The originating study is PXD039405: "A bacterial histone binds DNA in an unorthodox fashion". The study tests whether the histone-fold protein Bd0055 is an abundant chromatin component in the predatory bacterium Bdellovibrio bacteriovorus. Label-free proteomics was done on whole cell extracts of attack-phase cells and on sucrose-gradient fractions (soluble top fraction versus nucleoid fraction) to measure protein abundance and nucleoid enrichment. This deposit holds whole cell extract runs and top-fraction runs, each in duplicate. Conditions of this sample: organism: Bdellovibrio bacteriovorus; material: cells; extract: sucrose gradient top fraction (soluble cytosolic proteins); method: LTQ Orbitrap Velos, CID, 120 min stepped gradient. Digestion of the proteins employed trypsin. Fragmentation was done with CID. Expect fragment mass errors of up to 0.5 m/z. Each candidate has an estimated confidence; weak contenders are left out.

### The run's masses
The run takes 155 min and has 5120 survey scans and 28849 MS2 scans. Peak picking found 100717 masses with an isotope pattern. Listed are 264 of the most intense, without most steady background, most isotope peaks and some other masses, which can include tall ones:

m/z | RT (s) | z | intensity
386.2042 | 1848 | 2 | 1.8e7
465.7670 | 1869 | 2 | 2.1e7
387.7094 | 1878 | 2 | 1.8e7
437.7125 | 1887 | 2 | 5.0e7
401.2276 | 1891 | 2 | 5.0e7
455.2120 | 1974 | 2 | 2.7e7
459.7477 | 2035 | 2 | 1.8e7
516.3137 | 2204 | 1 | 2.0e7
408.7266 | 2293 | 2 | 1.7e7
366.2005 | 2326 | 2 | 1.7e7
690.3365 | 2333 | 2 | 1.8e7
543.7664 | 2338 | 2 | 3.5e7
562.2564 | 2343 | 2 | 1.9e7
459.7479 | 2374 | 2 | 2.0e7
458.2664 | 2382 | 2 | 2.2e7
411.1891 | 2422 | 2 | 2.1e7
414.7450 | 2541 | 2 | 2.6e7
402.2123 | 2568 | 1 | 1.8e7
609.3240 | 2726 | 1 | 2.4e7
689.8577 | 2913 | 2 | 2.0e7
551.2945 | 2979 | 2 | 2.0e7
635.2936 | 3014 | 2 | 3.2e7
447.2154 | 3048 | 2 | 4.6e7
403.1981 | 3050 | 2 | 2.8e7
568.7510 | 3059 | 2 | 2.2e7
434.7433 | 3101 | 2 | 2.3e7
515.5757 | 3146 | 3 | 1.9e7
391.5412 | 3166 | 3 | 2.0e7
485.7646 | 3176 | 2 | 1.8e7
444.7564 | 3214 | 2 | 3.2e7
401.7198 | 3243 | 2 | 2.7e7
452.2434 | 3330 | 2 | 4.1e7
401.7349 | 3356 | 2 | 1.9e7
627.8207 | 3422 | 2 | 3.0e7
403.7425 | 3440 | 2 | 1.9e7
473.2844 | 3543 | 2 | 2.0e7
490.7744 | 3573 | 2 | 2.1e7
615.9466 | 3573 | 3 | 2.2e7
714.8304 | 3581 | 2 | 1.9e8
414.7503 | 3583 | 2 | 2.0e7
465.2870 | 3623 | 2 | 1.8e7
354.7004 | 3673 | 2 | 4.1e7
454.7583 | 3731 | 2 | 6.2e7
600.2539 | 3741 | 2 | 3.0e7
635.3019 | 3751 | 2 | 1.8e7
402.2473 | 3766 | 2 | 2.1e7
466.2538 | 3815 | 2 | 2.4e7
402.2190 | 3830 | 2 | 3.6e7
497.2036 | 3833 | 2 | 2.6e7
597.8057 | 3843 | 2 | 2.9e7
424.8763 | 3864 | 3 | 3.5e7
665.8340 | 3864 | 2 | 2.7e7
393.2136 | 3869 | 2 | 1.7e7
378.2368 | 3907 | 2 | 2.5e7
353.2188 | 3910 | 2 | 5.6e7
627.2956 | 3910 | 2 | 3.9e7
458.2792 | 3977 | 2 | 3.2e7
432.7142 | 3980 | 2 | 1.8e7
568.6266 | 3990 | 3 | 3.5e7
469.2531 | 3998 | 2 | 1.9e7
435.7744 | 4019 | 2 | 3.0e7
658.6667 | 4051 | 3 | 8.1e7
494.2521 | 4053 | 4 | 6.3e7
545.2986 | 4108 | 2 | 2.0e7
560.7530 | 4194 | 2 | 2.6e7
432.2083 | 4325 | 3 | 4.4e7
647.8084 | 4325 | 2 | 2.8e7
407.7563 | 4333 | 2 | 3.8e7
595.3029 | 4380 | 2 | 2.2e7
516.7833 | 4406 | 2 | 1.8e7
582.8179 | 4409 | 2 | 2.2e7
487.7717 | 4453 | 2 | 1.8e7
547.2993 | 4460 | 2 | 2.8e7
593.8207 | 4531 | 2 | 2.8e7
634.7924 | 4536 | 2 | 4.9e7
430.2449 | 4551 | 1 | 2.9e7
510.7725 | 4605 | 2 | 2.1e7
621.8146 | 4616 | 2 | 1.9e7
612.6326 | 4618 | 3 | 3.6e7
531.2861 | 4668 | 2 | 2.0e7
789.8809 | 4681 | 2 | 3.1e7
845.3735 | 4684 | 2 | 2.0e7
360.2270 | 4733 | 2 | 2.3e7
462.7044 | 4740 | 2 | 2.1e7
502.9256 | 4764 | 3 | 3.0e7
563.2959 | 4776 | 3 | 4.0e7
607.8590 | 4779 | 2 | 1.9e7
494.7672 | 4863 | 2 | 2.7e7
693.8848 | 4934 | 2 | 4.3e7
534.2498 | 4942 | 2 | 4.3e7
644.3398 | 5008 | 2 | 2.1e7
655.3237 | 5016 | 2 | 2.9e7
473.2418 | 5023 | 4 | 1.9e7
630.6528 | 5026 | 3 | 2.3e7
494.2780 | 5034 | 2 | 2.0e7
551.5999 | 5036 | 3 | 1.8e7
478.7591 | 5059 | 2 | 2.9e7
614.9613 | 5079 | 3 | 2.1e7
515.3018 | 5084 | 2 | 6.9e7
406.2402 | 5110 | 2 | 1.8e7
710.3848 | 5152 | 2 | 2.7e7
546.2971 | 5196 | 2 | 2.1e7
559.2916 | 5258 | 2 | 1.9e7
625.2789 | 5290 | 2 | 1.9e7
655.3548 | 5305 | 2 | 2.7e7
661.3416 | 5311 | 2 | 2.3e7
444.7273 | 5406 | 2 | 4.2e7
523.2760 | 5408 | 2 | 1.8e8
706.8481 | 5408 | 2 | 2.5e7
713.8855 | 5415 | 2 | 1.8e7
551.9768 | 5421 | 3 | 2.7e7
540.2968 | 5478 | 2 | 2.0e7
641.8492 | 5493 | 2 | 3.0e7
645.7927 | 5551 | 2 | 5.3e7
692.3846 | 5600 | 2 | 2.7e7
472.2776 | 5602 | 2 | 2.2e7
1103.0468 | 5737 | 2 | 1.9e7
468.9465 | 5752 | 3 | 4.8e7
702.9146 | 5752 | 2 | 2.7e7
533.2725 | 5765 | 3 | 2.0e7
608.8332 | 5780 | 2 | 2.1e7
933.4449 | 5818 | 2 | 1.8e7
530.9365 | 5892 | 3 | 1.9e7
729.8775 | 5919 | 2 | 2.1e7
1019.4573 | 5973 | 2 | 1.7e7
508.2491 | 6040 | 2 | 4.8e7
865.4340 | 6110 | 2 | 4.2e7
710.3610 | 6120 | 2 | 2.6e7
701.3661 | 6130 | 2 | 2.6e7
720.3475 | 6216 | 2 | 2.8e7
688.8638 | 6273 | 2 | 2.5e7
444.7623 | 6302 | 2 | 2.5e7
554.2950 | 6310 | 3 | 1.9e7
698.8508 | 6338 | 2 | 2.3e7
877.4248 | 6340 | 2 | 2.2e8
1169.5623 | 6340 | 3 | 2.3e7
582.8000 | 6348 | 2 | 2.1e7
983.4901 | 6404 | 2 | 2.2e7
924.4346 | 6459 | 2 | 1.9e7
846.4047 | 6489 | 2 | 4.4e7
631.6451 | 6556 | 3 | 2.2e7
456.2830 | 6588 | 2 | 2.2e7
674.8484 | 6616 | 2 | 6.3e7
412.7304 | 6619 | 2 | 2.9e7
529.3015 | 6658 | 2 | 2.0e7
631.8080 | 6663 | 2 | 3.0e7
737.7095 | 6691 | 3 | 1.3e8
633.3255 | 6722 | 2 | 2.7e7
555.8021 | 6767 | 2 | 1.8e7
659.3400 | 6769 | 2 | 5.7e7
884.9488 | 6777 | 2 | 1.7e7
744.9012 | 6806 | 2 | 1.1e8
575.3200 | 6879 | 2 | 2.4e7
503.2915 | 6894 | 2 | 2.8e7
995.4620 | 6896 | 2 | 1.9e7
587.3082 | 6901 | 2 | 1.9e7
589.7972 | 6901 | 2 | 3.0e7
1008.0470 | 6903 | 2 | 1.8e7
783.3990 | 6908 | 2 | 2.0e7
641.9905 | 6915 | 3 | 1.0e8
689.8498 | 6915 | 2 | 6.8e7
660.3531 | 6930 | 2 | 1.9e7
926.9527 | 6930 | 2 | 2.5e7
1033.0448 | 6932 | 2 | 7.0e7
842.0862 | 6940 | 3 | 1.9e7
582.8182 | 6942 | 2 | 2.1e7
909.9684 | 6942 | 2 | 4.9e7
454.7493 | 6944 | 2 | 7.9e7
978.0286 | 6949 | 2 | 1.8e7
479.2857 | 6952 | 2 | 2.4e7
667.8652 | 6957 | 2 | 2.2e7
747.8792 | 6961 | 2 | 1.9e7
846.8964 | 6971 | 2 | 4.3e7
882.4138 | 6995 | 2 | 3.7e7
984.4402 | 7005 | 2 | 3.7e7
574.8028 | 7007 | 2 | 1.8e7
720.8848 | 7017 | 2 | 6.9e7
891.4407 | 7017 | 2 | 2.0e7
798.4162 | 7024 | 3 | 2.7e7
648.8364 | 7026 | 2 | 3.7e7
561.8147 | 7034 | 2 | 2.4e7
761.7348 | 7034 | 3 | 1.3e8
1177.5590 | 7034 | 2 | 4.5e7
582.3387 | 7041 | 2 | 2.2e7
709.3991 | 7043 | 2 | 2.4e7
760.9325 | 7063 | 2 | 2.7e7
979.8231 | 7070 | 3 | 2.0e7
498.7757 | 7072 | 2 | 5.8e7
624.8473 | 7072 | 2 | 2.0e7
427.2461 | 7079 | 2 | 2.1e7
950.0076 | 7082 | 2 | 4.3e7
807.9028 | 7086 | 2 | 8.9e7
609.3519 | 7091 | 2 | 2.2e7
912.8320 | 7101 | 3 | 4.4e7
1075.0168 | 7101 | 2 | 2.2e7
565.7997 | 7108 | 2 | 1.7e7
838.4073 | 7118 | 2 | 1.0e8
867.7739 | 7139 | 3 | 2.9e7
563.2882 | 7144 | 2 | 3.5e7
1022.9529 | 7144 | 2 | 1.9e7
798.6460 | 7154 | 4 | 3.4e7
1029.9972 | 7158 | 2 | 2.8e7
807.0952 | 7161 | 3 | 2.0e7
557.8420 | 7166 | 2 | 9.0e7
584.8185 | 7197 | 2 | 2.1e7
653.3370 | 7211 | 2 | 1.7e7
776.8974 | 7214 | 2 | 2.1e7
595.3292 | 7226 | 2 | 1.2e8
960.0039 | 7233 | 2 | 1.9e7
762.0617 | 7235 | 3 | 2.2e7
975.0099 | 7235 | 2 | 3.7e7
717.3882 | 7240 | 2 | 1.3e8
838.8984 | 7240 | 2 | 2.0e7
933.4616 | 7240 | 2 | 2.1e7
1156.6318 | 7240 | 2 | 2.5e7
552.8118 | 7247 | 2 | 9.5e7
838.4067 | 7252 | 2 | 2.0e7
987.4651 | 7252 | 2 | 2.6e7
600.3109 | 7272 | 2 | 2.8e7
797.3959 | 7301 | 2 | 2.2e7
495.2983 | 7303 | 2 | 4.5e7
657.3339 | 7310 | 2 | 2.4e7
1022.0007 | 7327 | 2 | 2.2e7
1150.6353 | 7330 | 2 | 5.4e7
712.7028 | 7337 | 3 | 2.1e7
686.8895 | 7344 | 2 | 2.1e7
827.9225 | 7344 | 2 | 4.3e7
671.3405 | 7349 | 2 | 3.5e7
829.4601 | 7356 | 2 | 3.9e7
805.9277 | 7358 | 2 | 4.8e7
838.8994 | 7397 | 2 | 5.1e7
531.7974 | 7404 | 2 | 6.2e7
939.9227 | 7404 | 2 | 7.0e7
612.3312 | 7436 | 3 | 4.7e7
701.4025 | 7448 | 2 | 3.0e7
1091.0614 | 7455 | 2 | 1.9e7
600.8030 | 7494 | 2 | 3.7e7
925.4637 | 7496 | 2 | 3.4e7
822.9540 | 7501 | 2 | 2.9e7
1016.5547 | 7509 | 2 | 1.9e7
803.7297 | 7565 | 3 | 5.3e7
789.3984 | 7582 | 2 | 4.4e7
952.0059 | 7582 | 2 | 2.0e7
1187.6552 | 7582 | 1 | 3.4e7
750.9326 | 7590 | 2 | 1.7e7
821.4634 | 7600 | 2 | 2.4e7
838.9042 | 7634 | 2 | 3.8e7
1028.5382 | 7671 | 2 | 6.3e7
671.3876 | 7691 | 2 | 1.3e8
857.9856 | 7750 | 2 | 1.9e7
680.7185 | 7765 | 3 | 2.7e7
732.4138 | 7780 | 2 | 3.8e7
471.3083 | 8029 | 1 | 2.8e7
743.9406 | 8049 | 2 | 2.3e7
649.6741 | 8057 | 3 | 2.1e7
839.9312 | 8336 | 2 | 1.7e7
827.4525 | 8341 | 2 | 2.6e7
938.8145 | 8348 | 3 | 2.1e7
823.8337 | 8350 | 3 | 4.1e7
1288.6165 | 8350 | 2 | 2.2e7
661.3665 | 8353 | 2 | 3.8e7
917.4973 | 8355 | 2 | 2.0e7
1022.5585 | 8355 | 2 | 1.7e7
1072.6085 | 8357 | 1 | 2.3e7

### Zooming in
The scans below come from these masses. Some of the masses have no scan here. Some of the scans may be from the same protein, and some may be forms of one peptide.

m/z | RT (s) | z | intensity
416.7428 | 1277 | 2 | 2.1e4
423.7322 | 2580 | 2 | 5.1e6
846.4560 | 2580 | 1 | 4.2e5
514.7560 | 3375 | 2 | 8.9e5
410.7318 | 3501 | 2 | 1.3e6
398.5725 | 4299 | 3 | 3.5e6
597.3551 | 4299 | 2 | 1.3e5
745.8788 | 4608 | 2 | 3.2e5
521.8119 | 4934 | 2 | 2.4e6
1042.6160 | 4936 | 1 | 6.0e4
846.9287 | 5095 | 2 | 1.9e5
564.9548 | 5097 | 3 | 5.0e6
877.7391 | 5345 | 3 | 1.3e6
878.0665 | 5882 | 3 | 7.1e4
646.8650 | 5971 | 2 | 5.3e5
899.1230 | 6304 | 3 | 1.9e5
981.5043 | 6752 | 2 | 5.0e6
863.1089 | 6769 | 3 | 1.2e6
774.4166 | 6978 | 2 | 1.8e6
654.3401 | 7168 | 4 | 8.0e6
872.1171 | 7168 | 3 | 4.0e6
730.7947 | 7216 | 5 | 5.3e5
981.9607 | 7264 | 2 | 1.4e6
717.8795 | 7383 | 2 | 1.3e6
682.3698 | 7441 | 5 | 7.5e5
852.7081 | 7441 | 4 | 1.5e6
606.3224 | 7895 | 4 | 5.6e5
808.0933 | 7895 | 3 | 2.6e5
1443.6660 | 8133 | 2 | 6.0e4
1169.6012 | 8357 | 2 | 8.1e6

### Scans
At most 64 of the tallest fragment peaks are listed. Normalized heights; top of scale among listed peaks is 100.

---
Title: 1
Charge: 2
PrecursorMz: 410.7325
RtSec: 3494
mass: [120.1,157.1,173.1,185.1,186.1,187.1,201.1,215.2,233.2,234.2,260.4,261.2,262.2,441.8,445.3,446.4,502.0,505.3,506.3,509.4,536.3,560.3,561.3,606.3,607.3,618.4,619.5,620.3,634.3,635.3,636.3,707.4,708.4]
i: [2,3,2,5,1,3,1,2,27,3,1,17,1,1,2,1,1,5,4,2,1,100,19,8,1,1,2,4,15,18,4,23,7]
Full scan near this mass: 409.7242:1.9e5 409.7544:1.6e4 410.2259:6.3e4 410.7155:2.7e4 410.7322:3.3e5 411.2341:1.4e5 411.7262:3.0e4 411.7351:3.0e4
Fragment matches:
  560.3 y5
  707.4 y6
  233.2 a2
  261.2 y2 or b2
  120.1 Imm-F
  561.3 y5 M+1
  708.4 y6 M+1
Top candidate: LFGLENK
Conf.: about even
Could also be: IANLFDK [less likely]
The evidence is split between these peptides.
Protein: Penicillin-binding protein (LMANV2_160021, A0AAQ1NV87, Leptospira interrogans), if the peptide is right

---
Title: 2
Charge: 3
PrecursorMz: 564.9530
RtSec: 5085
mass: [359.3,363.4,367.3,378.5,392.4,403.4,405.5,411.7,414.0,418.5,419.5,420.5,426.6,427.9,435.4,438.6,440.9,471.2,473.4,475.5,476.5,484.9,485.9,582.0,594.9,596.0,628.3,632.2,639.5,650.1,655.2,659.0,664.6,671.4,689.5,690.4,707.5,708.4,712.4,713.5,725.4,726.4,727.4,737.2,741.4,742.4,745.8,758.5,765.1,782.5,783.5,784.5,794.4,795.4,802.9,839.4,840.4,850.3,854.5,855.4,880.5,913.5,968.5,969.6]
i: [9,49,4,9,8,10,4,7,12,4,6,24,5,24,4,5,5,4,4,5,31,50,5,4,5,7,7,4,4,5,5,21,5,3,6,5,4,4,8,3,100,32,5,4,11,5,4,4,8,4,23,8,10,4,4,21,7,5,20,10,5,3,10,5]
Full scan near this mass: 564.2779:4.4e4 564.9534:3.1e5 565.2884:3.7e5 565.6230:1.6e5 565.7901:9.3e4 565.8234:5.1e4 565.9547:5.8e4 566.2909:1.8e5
Fragment matches:
  628.3 y5
  725.4 y6
  363.4 y6²⁺
  839.4 y7
  420.5 y7²⁺
  712.4 b7
  783.5 b8
  392.4 b8²⁺
  854.5 b9
  427.9 b9²⁺
  968.5 b10
  484.9 b10²⁺
  713.5 b7 M+1
  726.4 y6 M+1
  784.5 b8 M+1
  840.4 y7 M+1
  855.4 b9 M+1
  969.6 b10 M+1
Top candidate: LGSHVAFAANPNFYGK
Conf.: almost certain
Could also be: none in contention
Protein: ABC transporter, substrate binding protein (appA, Q6ML31)

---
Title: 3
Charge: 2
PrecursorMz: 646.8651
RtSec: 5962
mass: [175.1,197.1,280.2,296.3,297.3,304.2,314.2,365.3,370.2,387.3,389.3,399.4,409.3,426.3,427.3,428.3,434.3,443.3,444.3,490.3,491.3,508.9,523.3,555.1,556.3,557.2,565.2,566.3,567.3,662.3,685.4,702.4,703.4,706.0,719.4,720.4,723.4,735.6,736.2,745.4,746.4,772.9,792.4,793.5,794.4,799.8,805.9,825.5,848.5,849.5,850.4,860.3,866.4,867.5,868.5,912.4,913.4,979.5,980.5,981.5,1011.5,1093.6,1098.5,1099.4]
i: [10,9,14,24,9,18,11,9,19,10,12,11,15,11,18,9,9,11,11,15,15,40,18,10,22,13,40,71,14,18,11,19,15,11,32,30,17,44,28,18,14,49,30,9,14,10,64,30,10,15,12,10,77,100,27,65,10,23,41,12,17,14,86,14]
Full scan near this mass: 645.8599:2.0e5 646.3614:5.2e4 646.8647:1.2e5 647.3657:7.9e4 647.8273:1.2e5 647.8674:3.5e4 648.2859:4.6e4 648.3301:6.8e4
Fragment matches:
  389.3 y4
  490.3 y5
  719.4 y7
  866.4 y8
  979.5 y9
  314.2 b3
  427.3 b4
  702.4 b6
  409.3 b4-H2O
  556.3 b5-H2O
  685.4 b6-NH3
  399.4 a4
  296.3 b3-H2O or y6²⁺
Top candidate: LSIIFQTTAGNK
Conf.: almost certain
Could also be: none in contention
Protein: ABC transporter, substrate binding protein (appA, Q6ML31)

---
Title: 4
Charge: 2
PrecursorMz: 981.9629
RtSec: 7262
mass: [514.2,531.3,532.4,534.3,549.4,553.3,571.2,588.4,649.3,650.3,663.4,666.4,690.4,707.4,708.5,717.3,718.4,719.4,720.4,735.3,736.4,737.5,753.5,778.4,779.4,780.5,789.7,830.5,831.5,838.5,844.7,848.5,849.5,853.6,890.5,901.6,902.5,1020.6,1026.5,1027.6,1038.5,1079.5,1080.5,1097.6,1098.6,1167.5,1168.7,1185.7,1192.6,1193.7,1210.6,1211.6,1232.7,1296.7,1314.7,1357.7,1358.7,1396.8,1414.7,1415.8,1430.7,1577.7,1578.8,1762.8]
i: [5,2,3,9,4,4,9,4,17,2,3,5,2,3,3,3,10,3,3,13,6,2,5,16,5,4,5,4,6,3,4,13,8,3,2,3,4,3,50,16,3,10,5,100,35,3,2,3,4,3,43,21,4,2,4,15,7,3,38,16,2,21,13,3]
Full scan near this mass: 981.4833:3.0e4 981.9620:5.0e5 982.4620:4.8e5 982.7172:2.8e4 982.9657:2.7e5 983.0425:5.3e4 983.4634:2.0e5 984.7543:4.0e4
Fragment matches:
  534.3 y5
  649.3 y6
  778.4 y7
  1026.5 y9
  1097.6 y10
  1210.6 y11
  1357.7 y12
  1414.7 y13
  1577.7 y14
  853.6 y15²⁺
  1762.8 y16
  753.5 b7
  1038.5 b10
  1185.7 b11
  1314.7 b12
  1079.5 y10-H2O
  1192.6 y11-H2O
  1396.8 y13-H2O
  531.3 b5-H2O
  532.4 b5-NH3
  588.4 b6-H2O
  735.3 b7-H2O
  848.5 b8-H2O
  1020.6 b10-H2O
  1296.7 b12-H2O
  838.5 a8
  650.3 y6 M+1
  779.4 y7 M+1
  1027.6 y9 M+1
  1098.6 y10 M+1
  1211.6 y11 M+1
  1358.7 y12 M+1
  1415.8 y13 M+1
  1578.8 y14 M+1
Top candidate: SIGQYGFIATFEDSEGNK
Conf.: almost certain
Could also be: none in contention
Protein: Putative glyoxalase (Bd1403, Q6MN58)

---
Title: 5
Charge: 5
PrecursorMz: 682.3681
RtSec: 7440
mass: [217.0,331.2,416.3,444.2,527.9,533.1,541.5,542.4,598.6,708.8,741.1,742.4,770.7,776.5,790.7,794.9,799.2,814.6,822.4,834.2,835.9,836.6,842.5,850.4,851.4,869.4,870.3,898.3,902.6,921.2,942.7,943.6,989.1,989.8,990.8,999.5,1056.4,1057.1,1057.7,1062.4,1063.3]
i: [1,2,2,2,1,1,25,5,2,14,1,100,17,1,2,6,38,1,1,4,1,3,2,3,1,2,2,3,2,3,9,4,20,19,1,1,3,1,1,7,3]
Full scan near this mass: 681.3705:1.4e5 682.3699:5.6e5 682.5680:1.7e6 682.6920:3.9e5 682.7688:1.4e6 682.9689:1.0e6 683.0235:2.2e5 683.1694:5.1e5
Fragment matches:
  1062.4 y18²⁺
  708.8 y18³⁺
  836.6 y21³⁺
  989.1 y25³⁺
  770.7 b20-H2O³⁺
  541.5 b5 or y9²⁺
Top candidate: SENLPYVVHFVPSVTYEHIDLRLDNPILK
Conf.: highly likely
Could also be: none in contention
Protein: ABC transporter, substrate binding protein (appA, Q6ML31)

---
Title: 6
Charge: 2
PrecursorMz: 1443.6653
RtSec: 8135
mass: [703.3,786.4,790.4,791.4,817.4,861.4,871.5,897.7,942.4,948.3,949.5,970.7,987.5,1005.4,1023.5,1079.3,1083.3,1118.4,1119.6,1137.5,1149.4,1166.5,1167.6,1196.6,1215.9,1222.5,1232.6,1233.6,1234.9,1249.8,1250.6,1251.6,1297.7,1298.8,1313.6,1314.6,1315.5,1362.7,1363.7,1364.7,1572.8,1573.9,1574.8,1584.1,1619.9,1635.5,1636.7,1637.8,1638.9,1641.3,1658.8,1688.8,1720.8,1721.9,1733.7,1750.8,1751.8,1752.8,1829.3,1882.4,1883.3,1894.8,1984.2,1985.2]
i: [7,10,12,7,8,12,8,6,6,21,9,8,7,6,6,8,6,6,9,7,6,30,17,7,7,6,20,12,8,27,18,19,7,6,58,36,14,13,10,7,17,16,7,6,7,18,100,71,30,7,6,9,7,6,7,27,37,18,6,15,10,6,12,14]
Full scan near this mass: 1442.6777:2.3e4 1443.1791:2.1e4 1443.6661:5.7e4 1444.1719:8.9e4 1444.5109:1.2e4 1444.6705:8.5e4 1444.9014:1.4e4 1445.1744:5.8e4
Fragment matches:
  703.3 y5
  790.4 y6
  861.4 y7
  948.3 y8
  1166.5 y10
  1313.6 y11
  1636.7 y14
  1750.8 y15
  1005.4 b9
  1250.6 b11
  1720.8 b15
  1149.4 y10-NH3
  1619.9 y14-NH3
  1733.7 y15-NH3
  987.5 b9-H2O
  1118.4 b10-H2O
  1119.6 b10-NH3
  1232.6 b11-H2O
  1222.5 a11
  791.4 y6 M+1
  949.5 y8 M+1
  1167.6 y10 M+1
  1314.6 y11 M+1
  1637.8 y14 M+1
  1721.9 b15 M+1
  1751.8 y15 M+1
Top candidate: IGISQEFETMNPLIM(+15.99)SMSASAYMYR
Conf.: highly likely
Could also be: none in contention
Protein: ABC transporter, substrate binding protein (appA, Q6ML31)

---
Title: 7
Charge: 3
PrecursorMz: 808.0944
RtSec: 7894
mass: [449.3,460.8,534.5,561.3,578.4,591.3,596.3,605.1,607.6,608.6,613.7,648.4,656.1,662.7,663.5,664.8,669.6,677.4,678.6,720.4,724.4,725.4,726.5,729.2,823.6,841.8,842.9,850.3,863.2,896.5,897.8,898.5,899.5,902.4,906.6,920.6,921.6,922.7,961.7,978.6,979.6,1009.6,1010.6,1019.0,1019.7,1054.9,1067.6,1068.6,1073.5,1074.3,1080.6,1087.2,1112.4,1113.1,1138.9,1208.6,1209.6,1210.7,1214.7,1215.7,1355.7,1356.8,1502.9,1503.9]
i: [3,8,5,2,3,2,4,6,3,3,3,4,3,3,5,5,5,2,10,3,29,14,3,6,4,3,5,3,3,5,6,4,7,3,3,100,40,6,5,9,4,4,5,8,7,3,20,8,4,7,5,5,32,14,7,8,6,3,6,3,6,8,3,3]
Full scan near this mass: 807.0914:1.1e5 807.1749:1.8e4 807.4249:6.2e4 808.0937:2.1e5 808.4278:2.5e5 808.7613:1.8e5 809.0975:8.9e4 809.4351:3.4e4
Fragment matches:
  724.4 y6
  823.6 y7
  920.6 y8
  460.8 y8²⁺
  1067.6 y9
  1214.7 y10
  961.7 y16²⁺
  1112.4 y18²⁺
  648.4 b5
  896.5 b7
  1009.6 b8
  1080.6 b9
  1208.6 b10
  1355.7 b11
  678.6 b11²⁺
  1502.9 b12
  725.4 y6 M+1
  921.6 y8 M+1
  1068.6 y9 M+1
  1209.6 b10 M+1
  1215.7 y10 M+1
  1503.9 b12 M+1
Top candidate: AKWDFFTLAQFFPVPTHLEK
Conf.: almost certain
Could also be: none in contention
Protein: ABC transporter, substrate binding protein (appA, Q6ML31)

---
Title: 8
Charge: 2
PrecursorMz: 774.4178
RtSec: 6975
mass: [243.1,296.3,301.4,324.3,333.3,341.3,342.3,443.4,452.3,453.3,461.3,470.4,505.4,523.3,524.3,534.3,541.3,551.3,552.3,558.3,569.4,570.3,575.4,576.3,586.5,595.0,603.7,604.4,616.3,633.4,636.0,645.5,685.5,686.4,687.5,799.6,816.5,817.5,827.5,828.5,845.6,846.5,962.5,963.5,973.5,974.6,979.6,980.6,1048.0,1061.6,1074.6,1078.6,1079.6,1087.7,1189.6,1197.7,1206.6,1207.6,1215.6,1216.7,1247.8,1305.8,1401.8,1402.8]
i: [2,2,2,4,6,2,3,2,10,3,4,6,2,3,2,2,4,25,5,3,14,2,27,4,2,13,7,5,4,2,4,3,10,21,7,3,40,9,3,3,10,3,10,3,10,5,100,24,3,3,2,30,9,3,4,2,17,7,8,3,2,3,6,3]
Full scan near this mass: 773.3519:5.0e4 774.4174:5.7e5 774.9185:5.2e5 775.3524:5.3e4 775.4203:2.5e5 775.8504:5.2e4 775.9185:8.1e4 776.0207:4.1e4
Fragment matches:
  333.3 y2
  461.3 y3
  575.4 y4
  816.5 y6
  979.6 y7
  1078.6 y8
  1206.6 y9
  1305.8 y10
  243.1 b2
  342.3 b3
  470.4 b4
  569.4 b5
  845.6 b7
  973.5 b8
  1087.7 b9
  1215.6 b10
  443.4 y3-H2O
  558.3 y4-NH3
  685.5 y5-H2O
  686.4 y5-NH3
  799.6 y6-NH3
  962.5 y7-NH3
  1061.6 y8-NH3
  1189.6 y9-NH3
  324.3 b3-H2O
  452.3 b4-H2O
  551.3 b5-H2O
  827.5 b7-H2O
  1197.7 b10-H2O
  541.3 a5
  570.3 b5 M+1
  576.3 y4 M+1
  687.5 y5-NH3 M+1
  817.5 y6 M+1
  846.5 b7 M+1
  963.5 y7-NH3 M+1
  974.6 b8 M+1
  980.6 y7 M+1
  1079.6 y8 M+1
  1207.6 y9 M+1
  1216.7 b10 M+1
Top candidate: ELVQVYLQNQWK
Conf.: almost certain
Could also be: none in contention
Protein: ABC transporter, substrate binding protein (appA, Q6ML31)

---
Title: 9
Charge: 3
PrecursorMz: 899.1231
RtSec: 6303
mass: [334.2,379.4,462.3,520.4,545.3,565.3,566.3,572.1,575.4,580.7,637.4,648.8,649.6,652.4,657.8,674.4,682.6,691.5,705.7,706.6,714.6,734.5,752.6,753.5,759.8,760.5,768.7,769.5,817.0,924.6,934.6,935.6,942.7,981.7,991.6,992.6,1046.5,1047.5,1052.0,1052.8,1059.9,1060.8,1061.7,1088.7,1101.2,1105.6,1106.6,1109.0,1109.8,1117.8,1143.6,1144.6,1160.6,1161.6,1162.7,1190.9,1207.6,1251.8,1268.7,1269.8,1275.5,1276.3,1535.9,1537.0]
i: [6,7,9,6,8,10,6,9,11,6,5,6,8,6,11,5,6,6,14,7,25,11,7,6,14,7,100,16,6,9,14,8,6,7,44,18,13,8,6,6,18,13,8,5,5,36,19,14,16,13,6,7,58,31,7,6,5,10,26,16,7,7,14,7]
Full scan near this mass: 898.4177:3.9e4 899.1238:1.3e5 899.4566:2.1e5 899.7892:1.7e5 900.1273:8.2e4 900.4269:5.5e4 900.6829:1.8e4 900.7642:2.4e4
Fragment matches:
  462.3 y4
  575.4 y5
  674.4 y6
  934.6 y8
  991.6 y9
  1105.6 y10
  1268.7 y11
  691.5 y12²⁺
  1535.9 y14
  768.7 y14²⁺
  924.6 y17²⁺
  981.7 y18²⁺
  1059.9 y19²⁺
  1190.9 y21²⁺
  734.5 b6
  1046.5 b9
  1160.6 b10
  657.8 b12²⁺
  714.6 b13²⁺
  1117.8 b20²⁺
  1088.7 y10-NH3
  682.6 y12-H2O²⁺
  1143.6 b10-NH3
  648.8 b12-H2O²⁺
  935.6 y8 M+1
  992.6 y9 M+1
  1047.5 b9 M+1
  1106.6 y10 M+1
  1161.6 b10 M+1
  1269.8 y11 M+1
  1537.0 y14 M+1
Top candidate: NSNYVRNPTNPGLYNGPYVISEVK
Conf.: almost certain
Could also be: none in contention
Protein: ABC transporter, substrate binding protein (appA, Q6ML31)

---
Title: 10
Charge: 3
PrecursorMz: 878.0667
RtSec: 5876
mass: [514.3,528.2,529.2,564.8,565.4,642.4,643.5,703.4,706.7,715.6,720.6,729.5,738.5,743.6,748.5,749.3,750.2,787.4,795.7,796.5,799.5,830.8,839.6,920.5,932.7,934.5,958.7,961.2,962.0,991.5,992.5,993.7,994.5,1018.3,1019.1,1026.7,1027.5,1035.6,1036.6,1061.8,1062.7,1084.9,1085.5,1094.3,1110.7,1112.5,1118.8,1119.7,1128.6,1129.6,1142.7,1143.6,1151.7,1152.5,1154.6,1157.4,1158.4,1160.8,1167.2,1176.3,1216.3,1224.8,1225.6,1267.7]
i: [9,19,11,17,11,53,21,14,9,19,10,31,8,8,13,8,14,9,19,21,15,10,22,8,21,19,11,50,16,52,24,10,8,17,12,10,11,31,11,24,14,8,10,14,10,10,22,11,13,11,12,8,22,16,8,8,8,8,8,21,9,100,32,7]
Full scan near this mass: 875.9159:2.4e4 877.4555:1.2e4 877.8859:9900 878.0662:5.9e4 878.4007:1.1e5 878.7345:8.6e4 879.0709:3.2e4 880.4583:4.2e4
Fragment matches:
  748.5 y7
  934.5 y8
  991.5 y9
  1128.6 y10
  703.4 y12²⁺
  839.6 y15²⁺
  932.7 y16²⁺
  961.2 y17²⁺
  1176.3 y21²⁺
  1224.8 y22²⁺
  1167.2 y21-H2O²⁺
  992.5 y9 M+1
  1129.6 y10 M+1
Top candidate: AIPNNSN(+0.98)GWSGQNYHGWTNATVDK
Conf.: highly likely
Could also be: AIPNN(+0.98)SNGWSGQNYHGWTNATVDK [less likely]
These differ only in where the modification sits.
Protein: ABC transporter, substrate binding protein (appA, Q6ML31)

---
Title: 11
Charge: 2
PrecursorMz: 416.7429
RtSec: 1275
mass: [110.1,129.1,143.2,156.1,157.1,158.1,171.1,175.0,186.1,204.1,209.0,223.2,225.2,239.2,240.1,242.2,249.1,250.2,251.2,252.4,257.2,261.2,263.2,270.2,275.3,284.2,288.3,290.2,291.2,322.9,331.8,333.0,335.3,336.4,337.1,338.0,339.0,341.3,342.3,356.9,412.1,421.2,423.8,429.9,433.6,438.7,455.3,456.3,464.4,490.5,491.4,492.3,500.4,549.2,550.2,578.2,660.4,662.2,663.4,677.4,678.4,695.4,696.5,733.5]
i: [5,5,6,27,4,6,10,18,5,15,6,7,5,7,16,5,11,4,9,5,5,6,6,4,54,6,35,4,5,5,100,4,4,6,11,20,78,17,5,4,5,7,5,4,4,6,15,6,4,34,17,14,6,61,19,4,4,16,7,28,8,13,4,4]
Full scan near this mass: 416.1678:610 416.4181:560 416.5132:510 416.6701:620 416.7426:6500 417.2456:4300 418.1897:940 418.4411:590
Fragment matches:
  156.1 y1
  341.3 y2
  412.1 y3
  549.2 y4
  275.3 y4²⁺
  662.2 y5
  331.8 y5²⁺
  733.5 y6
  171.1 b2
  284.2 b3
  421.2 b4
  492.3 b5
  677.4 b6
  660.4 b6-NH3
  143.2 a2
  110.1 Imm-H
  550.2 y4 M+1
  663.4 y5 M+1
  678.4 b6 M+1
Top candidate: VALHAK(+57.02)H
Conf.: highly likely
Could also be: none in contention
Protein: Putative glyoxalase (Bd1403, Q6MN58)

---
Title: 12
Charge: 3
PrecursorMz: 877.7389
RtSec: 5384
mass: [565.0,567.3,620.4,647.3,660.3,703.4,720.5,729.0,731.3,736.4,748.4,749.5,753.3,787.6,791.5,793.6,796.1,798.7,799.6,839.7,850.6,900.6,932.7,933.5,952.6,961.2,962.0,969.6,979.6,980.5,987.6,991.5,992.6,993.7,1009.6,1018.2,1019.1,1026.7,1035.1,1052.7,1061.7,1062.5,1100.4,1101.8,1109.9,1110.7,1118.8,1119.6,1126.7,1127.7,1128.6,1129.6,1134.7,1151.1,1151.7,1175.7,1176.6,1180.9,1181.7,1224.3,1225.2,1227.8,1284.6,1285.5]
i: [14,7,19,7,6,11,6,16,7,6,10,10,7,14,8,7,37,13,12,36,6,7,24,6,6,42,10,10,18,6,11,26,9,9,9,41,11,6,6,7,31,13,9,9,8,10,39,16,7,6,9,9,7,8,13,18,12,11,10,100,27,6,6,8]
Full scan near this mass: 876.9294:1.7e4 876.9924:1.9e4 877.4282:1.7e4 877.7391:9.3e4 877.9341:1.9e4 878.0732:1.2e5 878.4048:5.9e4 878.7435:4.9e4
Compared with scan 10, the neutral mass is about 0.98 Da lighter. Recurring here: scan 10's y7, y9, y10, y12²⁺, y15²⁺, y16²⁺, y17²⁺ and y22²⁺.
Fragment matches:
  647.3 y6
  748.4 y7
  991.5 y9
  1128.6 y10
  565.0 y10²⁺
  703.4 y12²⁺
  796.1 y14²⁺
  839.7 y15²⁺
  932.7 y16²⁺
  961.2 y17²⁺
  1018.2 y18²⁺
  1061.7 y19²⁺
  1118.8 y20²⁺
  1175.7 y21²⁺
  1224.3 y22²⁺
  731.3 y7-NH3
  992.6 y9 M+1
Top candidate: AIPNNSNGWSGQNYHGWTNATVDK
Conf.: almost certain
Could also be: none in contention
Protein: ABC transporter, substrate binding protein (appA, Q6ML31)

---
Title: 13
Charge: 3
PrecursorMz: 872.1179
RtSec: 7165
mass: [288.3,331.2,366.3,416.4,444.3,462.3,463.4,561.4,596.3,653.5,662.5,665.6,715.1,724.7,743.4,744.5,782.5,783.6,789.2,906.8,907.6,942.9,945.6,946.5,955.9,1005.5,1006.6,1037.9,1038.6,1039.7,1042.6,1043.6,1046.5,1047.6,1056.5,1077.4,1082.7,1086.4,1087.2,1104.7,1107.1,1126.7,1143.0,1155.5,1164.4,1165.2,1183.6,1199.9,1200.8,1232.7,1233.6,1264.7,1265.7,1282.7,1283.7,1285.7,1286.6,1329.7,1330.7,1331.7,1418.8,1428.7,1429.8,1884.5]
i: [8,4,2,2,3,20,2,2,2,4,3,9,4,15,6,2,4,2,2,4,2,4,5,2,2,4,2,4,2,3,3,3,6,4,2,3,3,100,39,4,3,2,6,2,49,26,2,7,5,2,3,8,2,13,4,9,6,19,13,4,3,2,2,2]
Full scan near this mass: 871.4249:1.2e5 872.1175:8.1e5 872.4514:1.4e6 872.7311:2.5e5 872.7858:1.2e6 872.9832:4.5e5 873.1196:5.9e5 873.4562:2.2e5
Fragment matches:
  288.3 y2
  653.5 y5
  782.5 y6
  945.6 y7
  1046.5 y8
  1232.7 y10
  1329.7 y11
  665.6 y11²⁺
  1428.7 y12
  715.1 y12²⁺
  906.8 y15²⁺
  1086.4 y18²⁺
  724.7 y18³⁺
  1199.9 y20²⁺
  331.2 b3
  444.3 b4
  1039.7 b9
  1285.7 b11
  1164.4 b20²⁺
  783.6 y6 M+1
  946.5 y7 M+1
  1047.6 y8 M+1
  1286.6 b11 M+1
  1330.7 y11 M+1
  1429.8 y12 M+1
Top candidate: SENLPYVVHFVPSVTYEHIDLR
Conf.: almost certain
Could also be: none in contention
Protein: ABC transporter, substrate binding protein (appA, Q6ML31)

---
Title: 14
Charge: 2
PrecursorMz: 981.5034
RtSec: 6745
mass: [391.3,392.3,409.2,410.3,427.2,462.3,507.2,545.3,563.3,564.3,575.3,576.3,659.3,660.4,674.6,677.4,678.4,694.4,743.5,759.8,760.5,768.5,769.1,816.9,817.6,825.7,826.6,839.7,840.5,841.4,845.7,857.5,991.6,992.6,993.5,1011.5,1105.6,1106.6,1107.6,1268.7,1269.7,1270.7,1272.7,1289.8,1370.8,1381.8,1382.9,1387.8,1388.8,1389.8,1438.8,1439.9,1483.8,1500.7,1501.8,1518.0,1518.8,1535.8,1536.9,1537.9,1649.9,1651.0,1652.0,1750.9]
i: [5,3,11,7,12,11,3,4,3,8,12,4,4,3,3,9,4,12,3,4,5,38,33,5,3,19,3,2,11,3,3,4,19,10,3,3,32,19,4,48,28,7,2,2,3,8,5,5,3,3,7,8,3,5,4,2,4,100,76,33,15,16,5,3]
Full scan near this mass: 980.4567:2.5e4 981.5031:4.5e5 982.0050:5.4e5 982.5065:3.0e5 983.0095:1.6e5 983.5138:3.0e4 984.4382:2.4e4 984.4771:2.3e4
Relative to scan 9, this peptide measures about 733.36 Da lighter. Recurring here: scan 9's y4, y5, y6, y9, y10, y11, y14 and y14²⁺. Moved by the same mass: scan 9's b10 to 427.2 (b4 here).
Fragment matches:
  462.3 y4
  575.3 y5
  674.6 y6
  991.6 y9
  1105.6 y10
  1268.7 y11
  1381.8 y12
  1438.8 y13
  1535.8 y14
  768.5 y14²⁺
  1649.9 y15
  825.7 y15²⁺
  1750.9 y16
  427.2 b4
  694.4 b7
  857.5 b8
  1387.8 b13
  1500.7 b14
  1518.8 y14-NH3
  409.2 b4-H2O
  507.2 b5-NH3
  563.3 b6-H2O
  564.3 b6-NH3
  677.4 b7-NH3
  840.5 b8-NH3
  1011.5 b10-NH3
  1370.8 b13-NH3
  1483.8 b14-NH3
  576.3 y5 M+1
  678.4 b7-NH3 M+1
  841.4 b8-NH3 M+1
  992.6 y9 M+1
  1106.6 y10 M+1
  1269.7 y11 M+1
  1382.9 y12 M+1
  1388.8 b13 M+1
  1439.9 y13 M+1
  1501.8 b14 M+1
  1536.9 y14 M+1
  1651.0 y15 M+1
Top candidate: NPTNPGLYNGPYVISEVK
Conf.: more likely than not
Could also be: NPTNPGLYNGPYVITDVK [less likely]
The evidence is split between these peptides.
Protein: ABC transporter, substrate binding protein (appA, Q6ML31), if the peptide is right

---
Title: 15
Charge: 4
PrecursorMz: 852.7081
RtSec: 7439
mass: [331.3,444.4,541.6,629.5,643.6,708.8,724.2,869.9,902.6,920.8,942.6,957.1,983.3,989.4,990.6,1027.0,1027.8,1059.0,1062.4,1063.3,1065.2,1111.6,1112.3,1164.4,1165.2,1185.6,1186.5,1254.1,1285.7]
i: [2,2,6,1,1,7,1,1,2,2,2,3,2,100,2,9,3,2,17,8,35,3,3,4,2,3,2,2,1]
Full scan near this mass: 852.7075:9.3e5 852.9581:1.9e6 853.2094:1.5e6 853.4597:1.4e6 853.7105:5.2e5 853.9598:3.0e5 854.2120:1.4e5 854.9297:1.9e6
Compared with scan 13, the neutral mass is about 793.47 Da heavier. Recurring here: that scan's b3, b4 and b20²⁺. Shifted by that mass, divided by the ion's charge: scan 13's y11²⁺ to 1062.4 (y18²⁺ here), y12²⁺ to 1111.6 (y19²⁺ here).
Fragment matches:
  541.6 y9²⁺
  920.8 y15²⁺
  1062.4 y18²⁺
  708.8 y18³⁺
  1111.6 y19²⁺
  1185.6 y20²⁺
  1027.0 y26³⁺
  331.3 b3
  444.4 b4
  902.6 b8
  1164.4 b20²⁺
Top candidate: SENLPYVVHFVPSVTYEHIDLRLDNPILK
Conf.: highly likely
Could also be: none in contention
Protein: ABC transporter, substrate binding protein (appA, Q6ML31)

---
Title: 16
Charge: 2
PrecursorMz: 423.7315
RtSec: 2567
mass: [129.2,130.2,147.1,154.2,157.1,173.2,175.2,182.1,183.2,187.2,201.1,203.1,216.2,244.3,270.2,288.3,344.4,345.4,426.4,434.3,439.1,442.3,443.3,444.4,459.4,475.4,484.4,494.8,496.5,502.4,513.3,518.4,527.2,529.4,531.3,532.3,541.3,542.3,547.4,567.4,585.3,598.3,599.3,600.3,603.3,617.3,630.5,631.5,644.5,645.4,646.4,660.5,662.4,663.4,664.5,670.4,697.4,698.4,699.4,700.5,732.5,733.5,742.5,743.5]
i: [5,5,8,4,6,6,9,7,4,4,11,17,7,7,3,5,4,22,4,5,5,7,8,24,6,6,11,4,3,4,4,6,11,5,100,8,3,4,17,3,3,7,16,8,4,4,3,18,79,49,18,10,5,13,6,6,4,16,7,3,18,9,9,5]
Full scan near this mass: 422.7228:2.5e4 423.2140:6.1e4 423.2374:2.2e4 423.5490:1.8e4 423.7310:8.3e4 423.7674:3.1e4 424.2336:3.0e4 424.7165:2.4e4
Fragment matches:
  147.1 y1
  244.3 y2
  345.4 y3
  444.4 y4
  531.3 y5
  644.5 y6
  203.1 b2
  502.4 b5
  603.3 b6
  129.2 y1-H2O
  513.3 y5-H2O
  742.5 y7-NH3
  484.4 b5-H2O
  585.3 b6-H2O
  175.2 a2
  288.3 a3
  532.3 y5 M+1
  743.5 y7-NH3 M+1
Top candidate: SDISVTPK
Conf.: almost certain
Could also be: none in contention
Protein: ABC transporter, substrate binding protein (appA, Q6ML31)

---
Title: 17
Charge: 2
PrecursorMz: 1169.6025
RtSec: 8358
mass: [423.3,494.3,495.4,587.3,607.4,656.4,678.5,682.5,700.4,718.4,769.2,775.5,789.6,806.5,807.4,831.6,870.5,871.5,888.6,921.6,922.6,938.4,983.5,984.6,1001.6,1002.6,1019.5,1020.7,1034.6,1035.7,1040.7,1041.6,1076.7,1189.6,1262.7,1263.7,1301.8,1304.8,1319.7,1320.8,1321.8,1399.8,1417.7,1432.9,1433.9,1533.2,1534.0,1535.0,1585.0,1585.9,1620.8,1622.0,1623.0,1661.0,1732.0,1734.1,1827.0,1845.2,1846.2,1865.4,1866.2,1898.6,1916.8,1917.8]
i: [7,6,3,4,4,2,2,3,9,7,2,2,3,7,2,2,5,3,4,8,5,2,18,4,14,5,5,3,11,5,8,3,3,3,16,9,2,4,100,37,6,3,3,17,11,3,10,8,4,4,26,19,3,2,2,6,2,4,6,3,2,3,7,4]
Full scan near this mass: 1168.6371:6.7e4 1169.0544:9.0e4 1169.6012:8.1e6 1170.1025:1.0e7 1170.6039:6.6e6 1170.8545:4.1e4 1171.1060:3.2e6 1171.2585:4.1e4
Fragment matches:
  423.3 y3
  494.3 y4
  607.4 y5
  678.5 y6
  806.5 y7
  921.6 y8
  1034.6 y9
  1262.7 y11
  1319.7 y12
  1432.9 y13
  1534.0 y14
  1620.8 y15
  1734.1 y16
  718.4 b7
  1019.5 b10
  1189.6 b12
  1304.8 b13
  1417.7 b14
  1661.0 b16
  1732.0 b17
  1301.8 y12-H2O
  587.3 b6-H2O
  700.4 b7-H2O
  1001.6 b10-H2O
  1399.8 b14-H2O
  1827.0 b18-H2O
  807.4 y7 M+1
  922.6 y8 M+1
  1002.6 b10-H2O M+1
  1020.7 b10 M+1
  1035.7 y9 M+1
  1263.7 y11 M+1
  1320.8 y12 M+1
  1433.9 y13 M+1
  1535.0 y14 M+1
  1622.0 y15 M+1
Top candidate: SGTIDMISTLGLDLDQALAFEK
Conf.: almost certain
Could also be: none in contention
Protein: ABC transporter, substrate binding protein (appA, Q6ML31)

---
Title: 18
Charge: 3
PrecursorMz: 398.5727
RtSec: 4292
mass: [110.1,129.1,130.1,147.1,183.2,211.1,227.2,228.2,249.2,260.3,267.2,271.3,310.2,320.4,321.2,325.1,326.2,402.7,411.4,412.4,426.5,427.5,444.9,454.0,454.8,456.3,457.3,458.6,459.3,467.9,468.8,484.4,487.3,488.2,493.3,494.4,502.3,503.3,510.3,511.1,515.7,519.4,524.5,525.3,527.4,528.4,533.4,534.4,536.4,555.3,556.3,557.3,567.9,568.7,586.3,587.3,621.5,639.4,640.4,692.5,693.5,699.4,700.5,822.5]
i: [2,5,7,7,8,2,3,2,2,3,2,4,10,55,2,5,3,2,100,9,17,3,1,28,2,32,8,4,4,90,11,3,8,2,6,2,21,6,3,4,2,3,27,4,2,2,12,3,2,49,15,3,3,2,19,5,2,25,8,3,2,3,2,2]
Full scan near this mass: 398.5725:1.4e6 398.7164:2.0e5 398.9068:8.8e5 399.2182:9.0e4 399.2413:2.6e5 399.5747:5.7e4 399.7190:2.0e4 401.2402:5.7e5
Fragment matches:
  147.1 y1
  260.3 y2
  502.3 y4
  639.4 y5
  320.4 y5²⁺
  426.5 y7²⁺
  519.4 y9²⁺
  456.3 b4
  555.3 b5
  692.5 b6
  411.4 b7²⁺
  467.9 b8²⁺
  524.5 b9²⁺
  130.1 y1-NH3
  211.1 b2-NH3
  110.1 Imm-H
  457.3 b4 M+1
  503.3 y4 M+1
  556.3 b5 M+1
  640.4 y5 M+1
  693.5 b6 M+1
Top candidate: RADLVHEILK
Conf.: almost certain
Could also be: none in contention
Protein: ABC transporter, substrate binding protein (appA, Q6ML31)

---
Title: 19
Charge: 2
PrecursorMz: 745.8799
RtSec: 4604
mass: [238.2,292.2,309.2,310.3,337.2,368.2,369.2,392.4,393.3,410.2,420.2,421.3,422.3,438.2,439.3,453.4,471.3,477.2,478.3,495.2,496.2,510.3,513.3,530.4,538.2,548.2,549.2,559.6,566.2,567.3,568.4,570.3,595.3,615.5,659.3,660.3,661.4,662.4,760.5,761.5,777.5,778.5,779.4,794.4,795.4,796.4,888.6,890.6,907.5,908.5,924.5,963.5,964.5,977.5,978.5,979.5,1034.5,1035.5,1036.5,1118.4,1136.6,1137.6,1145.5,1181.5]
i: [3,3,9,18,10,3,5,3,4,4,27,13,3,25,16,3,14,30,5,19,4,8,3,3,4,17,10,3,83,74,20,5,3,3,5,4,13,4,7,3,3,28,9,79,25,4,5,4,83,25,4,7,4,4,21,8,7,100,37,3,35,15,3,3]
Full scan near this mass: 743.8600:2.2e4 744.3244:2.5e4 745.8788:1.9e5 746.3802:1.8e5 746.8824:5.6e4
Fragment matches:
  310.3 y2
  439.3 y3
  510.3 y4
  794.4 y7
  907.5 y8
  978.5 y9
  1035.5 y10
  1136.6 y11
  513.3 b6
  796.4 b9
  924.5 b10
  1181.5 b13
  292.2 y2-H2O
  337.2 b4-H2O
  438.2 b5-H2O
  495.2 b6-H2O
  566.2 b7-H2O
  778.5 b9-H2O
  963.5 b11-H2O
  1034.5 b12-H2O
  779.4 b9-H2O M+1
  795.4 y7 M+1
  908.5 y8 M+1
  979.5 y9 M+1
  1036.5 y10 M+1
  1137.6 y11 M+1
Top candidate: EPGATGALVQGAEYK
Conf.: almost certain
Could also be: none in contention
Protein: Putative glyoxalase (Bd1403, Q6MN58)

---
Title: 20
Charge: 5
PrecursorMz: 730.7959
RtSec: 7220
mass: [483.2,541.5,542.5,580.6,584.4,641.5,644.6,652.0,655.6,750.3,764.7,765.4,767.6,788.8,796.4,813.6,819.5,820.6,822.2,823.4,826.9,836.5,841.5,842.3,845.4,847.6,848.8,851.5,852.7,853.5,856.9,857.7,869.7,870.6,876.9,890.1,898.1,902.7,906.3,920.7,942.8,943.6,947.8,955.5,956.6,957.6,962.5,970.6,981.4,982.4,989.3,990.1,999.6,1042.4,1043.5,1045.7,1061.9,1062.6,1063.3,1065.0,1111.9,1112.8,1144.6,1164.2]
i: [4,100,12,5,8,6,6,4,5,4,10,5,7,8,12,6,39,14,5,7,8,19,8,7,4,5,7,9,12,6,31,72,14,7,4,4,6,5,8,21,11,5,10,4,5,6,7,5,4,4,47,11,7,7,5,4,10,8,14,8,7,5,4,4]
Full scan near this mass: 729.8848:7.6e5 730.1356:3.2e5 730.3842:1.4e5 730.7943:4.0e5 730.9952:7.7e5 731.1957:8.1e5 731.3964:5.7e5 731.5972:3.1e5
Compared with scan 15, the neutral mass is about 242.14 Da heavier. Shared peaks include scan 15's y9²⁺ and y15²⁺. Shifted by that mass: scan 15's b8 to 1144.6 (b10 here).
Fragment matches:
  584.4 y5
  541.5 y9²⁺
  920.7 y15²⁺
  1061.9 y18²⁺
  836.5 y21³⁺
  989.3 y25³⁺
  1045.7 b9
  1144.6 b10
  764.7 b13²⁺
  856.9 b15²⁺
  765.4 b7-H2O
  947.8 b17-H2O²⁺
Top candidate: NKSENLPYVVHFVPSVTYEHIDLRLDNPILK
Conf.: almost certain
Could also be: none in contention
Protein: ABC transporter, substrate binding protein (appA, Q6ML31)

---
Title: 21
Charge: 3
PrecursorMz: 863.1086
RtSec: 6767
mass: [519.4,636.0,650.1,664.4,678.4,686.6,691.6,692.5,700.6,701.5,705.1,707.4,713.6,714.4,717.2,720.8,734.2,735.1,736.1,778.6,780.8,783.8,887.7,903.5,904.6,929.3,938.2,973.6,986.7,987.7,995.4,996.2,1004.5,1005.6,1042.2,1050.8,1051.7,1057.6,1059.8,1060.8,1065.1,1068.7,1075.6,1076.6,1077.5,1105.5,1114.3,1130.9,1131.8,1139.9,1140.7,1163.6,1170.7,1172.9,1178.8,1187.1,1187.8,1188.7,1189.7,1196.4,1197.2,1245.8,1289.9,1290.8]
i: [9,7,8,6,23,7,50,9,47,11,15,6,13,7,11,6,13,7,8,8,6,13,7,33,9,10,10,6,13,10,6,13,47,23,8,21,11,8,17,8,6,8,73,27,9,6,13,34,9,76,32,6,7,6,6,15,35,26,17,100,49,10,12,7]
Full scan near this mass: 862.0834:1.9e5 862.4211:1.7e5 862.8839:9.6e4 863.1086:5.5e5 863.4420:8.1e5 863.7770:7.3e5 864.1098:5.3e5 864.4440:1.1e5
Fragment matches:
  519.4 y5
  903.5 y9
  1004.5 y10
  1075.6 y11
  1289.9 y13
  938.2 y18²⁺
  1059.8 y20²⁺
  1139.9 y21²⁺
  1196.4 y22²⁺
  1245.8 y23²⁺
  973.6 b8
  650.1 b11²⁺
  700.6 b12²⁺
  1170.7 y12-H2O
  691.6 b12-H2O²⁺
  986.7 y19-H2O²⁺ or y10-H2O
  904.6 y9 M+1
  1005.6 y10 M+1
  1076.6 y11 M+1
  1290.8 y13 M+1
Top candidate: PVIC(+57.02)QDFITSHTIATSPTVSVGEK
Conf.: almost certain
Could also be: none in contention
Protein: ABC transporter, substrate binding protein (appA, Q6ML31)

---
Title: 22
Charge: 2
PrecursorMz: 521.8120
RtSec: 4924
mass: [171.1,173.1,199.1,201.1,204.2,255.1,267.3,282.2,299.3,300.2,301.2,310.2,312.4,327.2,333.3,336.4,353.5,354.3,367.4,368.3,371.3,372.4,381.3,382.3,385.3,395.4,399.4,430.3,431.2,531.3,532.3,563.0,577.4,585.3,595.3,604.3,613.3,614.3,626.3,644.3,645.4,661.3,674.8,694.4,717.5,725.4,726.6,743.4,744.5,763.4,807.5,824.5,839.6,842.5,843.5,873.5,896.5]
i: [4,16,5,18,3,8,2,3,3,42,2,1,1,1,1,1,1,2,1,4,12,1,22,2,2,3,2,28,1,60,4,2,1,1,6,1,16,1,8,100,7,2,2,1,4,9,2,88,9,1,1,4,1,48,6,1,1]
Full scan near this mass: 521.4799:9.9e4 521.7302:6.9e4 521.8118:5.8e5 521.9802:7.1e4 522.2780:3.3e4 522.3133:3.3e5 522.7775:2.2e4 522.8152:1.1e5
Fragment matches:
  204.2 y2
  430.3 y4
  531.3 y5
  644.3 y6
  743.4 y7
  842.5 y8
  201.1 b2
  300.2 b3
  399.4 b4
  613.3 b6
  626.3 y6-H2O
  725.4 y7-H2O
  824.5 y8-H2O
  282.2 b3-H2O
  381.3 b4-H2O
  595.3 b6-H2O
  173.1 a2
  371.3 a4
  382.3 b4-H2O M+1
  431.2 y4 M+1
  532.3 y5 M+1
  614.3 b6 M+1
  645.4 y6 M+1
  726.6 y7-H2O M+1
  744.5 y7 M+1
  843.5 y8 M+1
Top candidate: SLVVLTPEGK
Conf.: almost certain
Could also be: none in contention
Protein: ABC transporter, substrate binding protein (appA, Q6ML31)

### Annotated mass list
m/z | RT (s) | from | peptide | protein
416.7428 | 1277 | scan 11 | VALHAK(+57.02)H | Putative glyoxalase (Q6MN58)
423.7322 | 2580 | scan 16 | SDISVTPK | appA
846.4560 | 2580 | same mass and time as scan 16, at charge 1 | SDISVTPK | appA
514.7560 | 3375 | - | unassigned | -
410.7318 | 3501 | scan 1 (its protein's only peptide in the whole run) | LFGLENK (only a guess) | Penicillin-binding protein (A0AAQ1NV87), if the peptide is right (rests on one peptide)
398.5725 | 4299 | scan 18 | RADLVHEILK | appA
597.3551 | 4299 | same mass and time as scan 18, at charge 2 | RADLVHEILK | appA
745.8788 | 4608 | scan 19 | EPGATGALVQGAEYK | Putative glyoxalase (Q6MN58)
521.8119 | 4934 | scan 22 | SLVVLTPEGK | appA
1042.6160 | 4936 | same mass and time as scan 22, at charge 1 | SLVVLTPEGK | appA
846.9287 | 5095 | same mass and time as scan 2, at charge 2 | LGSHVAFAANPNFYGK | appA
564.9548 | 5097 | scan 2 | LGSHVAFAANPNFYGK | appA
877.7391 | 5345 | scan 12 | AIPNNSNGWSGQNYHGWTNATVDK | appA
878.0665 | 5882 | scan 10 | AIPNNSN(+0.98)GWSGQNYHGWTNATVDK (site uncertain) | appA
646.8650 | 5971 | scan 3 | LSIIFQTTAGNK | appA
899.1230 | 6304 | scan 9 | NSNYVRNPTNPGLYNGPYVISEVK | appA
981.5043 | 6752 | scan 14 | NPTNPGLYNGPYVISEVK (uncertain) | appA, if the peptide is right
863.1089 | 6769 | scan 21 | PVIC(+57.02)QDFITSHTIATSPTVSVGEK | appA
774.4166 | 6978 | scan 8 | ELVQVYLQNQWK | appA
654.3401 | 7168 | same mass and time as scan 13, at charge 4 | SENLPYVVHFVPSVTYEHIDLR | appA
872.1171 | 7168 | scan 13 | SENLPYVVHFVPSVTYEHIDLR | appA
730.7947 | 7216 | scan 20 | NKSENLPYVVHFVPSVTYEHIDLRLDNPILK | appA
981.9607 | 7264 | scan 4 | SIGQYGFIATFEDSEGNK | Putative glyoxalase (Q6MN58)
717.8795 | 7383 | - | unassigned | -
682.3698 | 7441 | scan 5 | SENLPYVVHFVPSVTYEHIDLRLDNPILK | appA
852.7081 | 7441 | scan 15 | SENLPYVVHFVPSVTYEHIDLRLDNPILK | appA
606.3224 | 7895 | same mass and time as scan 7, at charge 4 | AKWDFFTLAQFFPVPTHLEK | appA
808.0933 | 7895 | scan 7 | AKWDFFTLAQFFPVPTHLEK | appA
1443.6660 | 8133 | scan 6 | IGISQEFETMNPLIM(+15.99)SMSASAYMYR | appA
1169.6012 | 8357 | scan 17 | SGTIDMISTLGLDLDQALAFEK | appA

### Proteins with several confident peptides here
- Scans 2, 3, 5, 6, 7, 8, 9, 10, 12, 13, 15, 16, 17, 18, 20, 21 and 22: 15 peptides of ABC transporter, substrate binding protein (appA, Q6ML31). These scans cover residues 33-57, 62-71, 116-139, 165-184, 200-239, 263-284, 286-316, 397-408, 411-422, 472-495, 509-518 and 533-540 of its 564 residues. Scan 14 may belong here too.
- Scans 4, 11 and 19: 3 peptides of Putative glyoxalase (Bd1403, Q6MN58). These scans cover residues 48-62 and 97-121 of its 121 residues.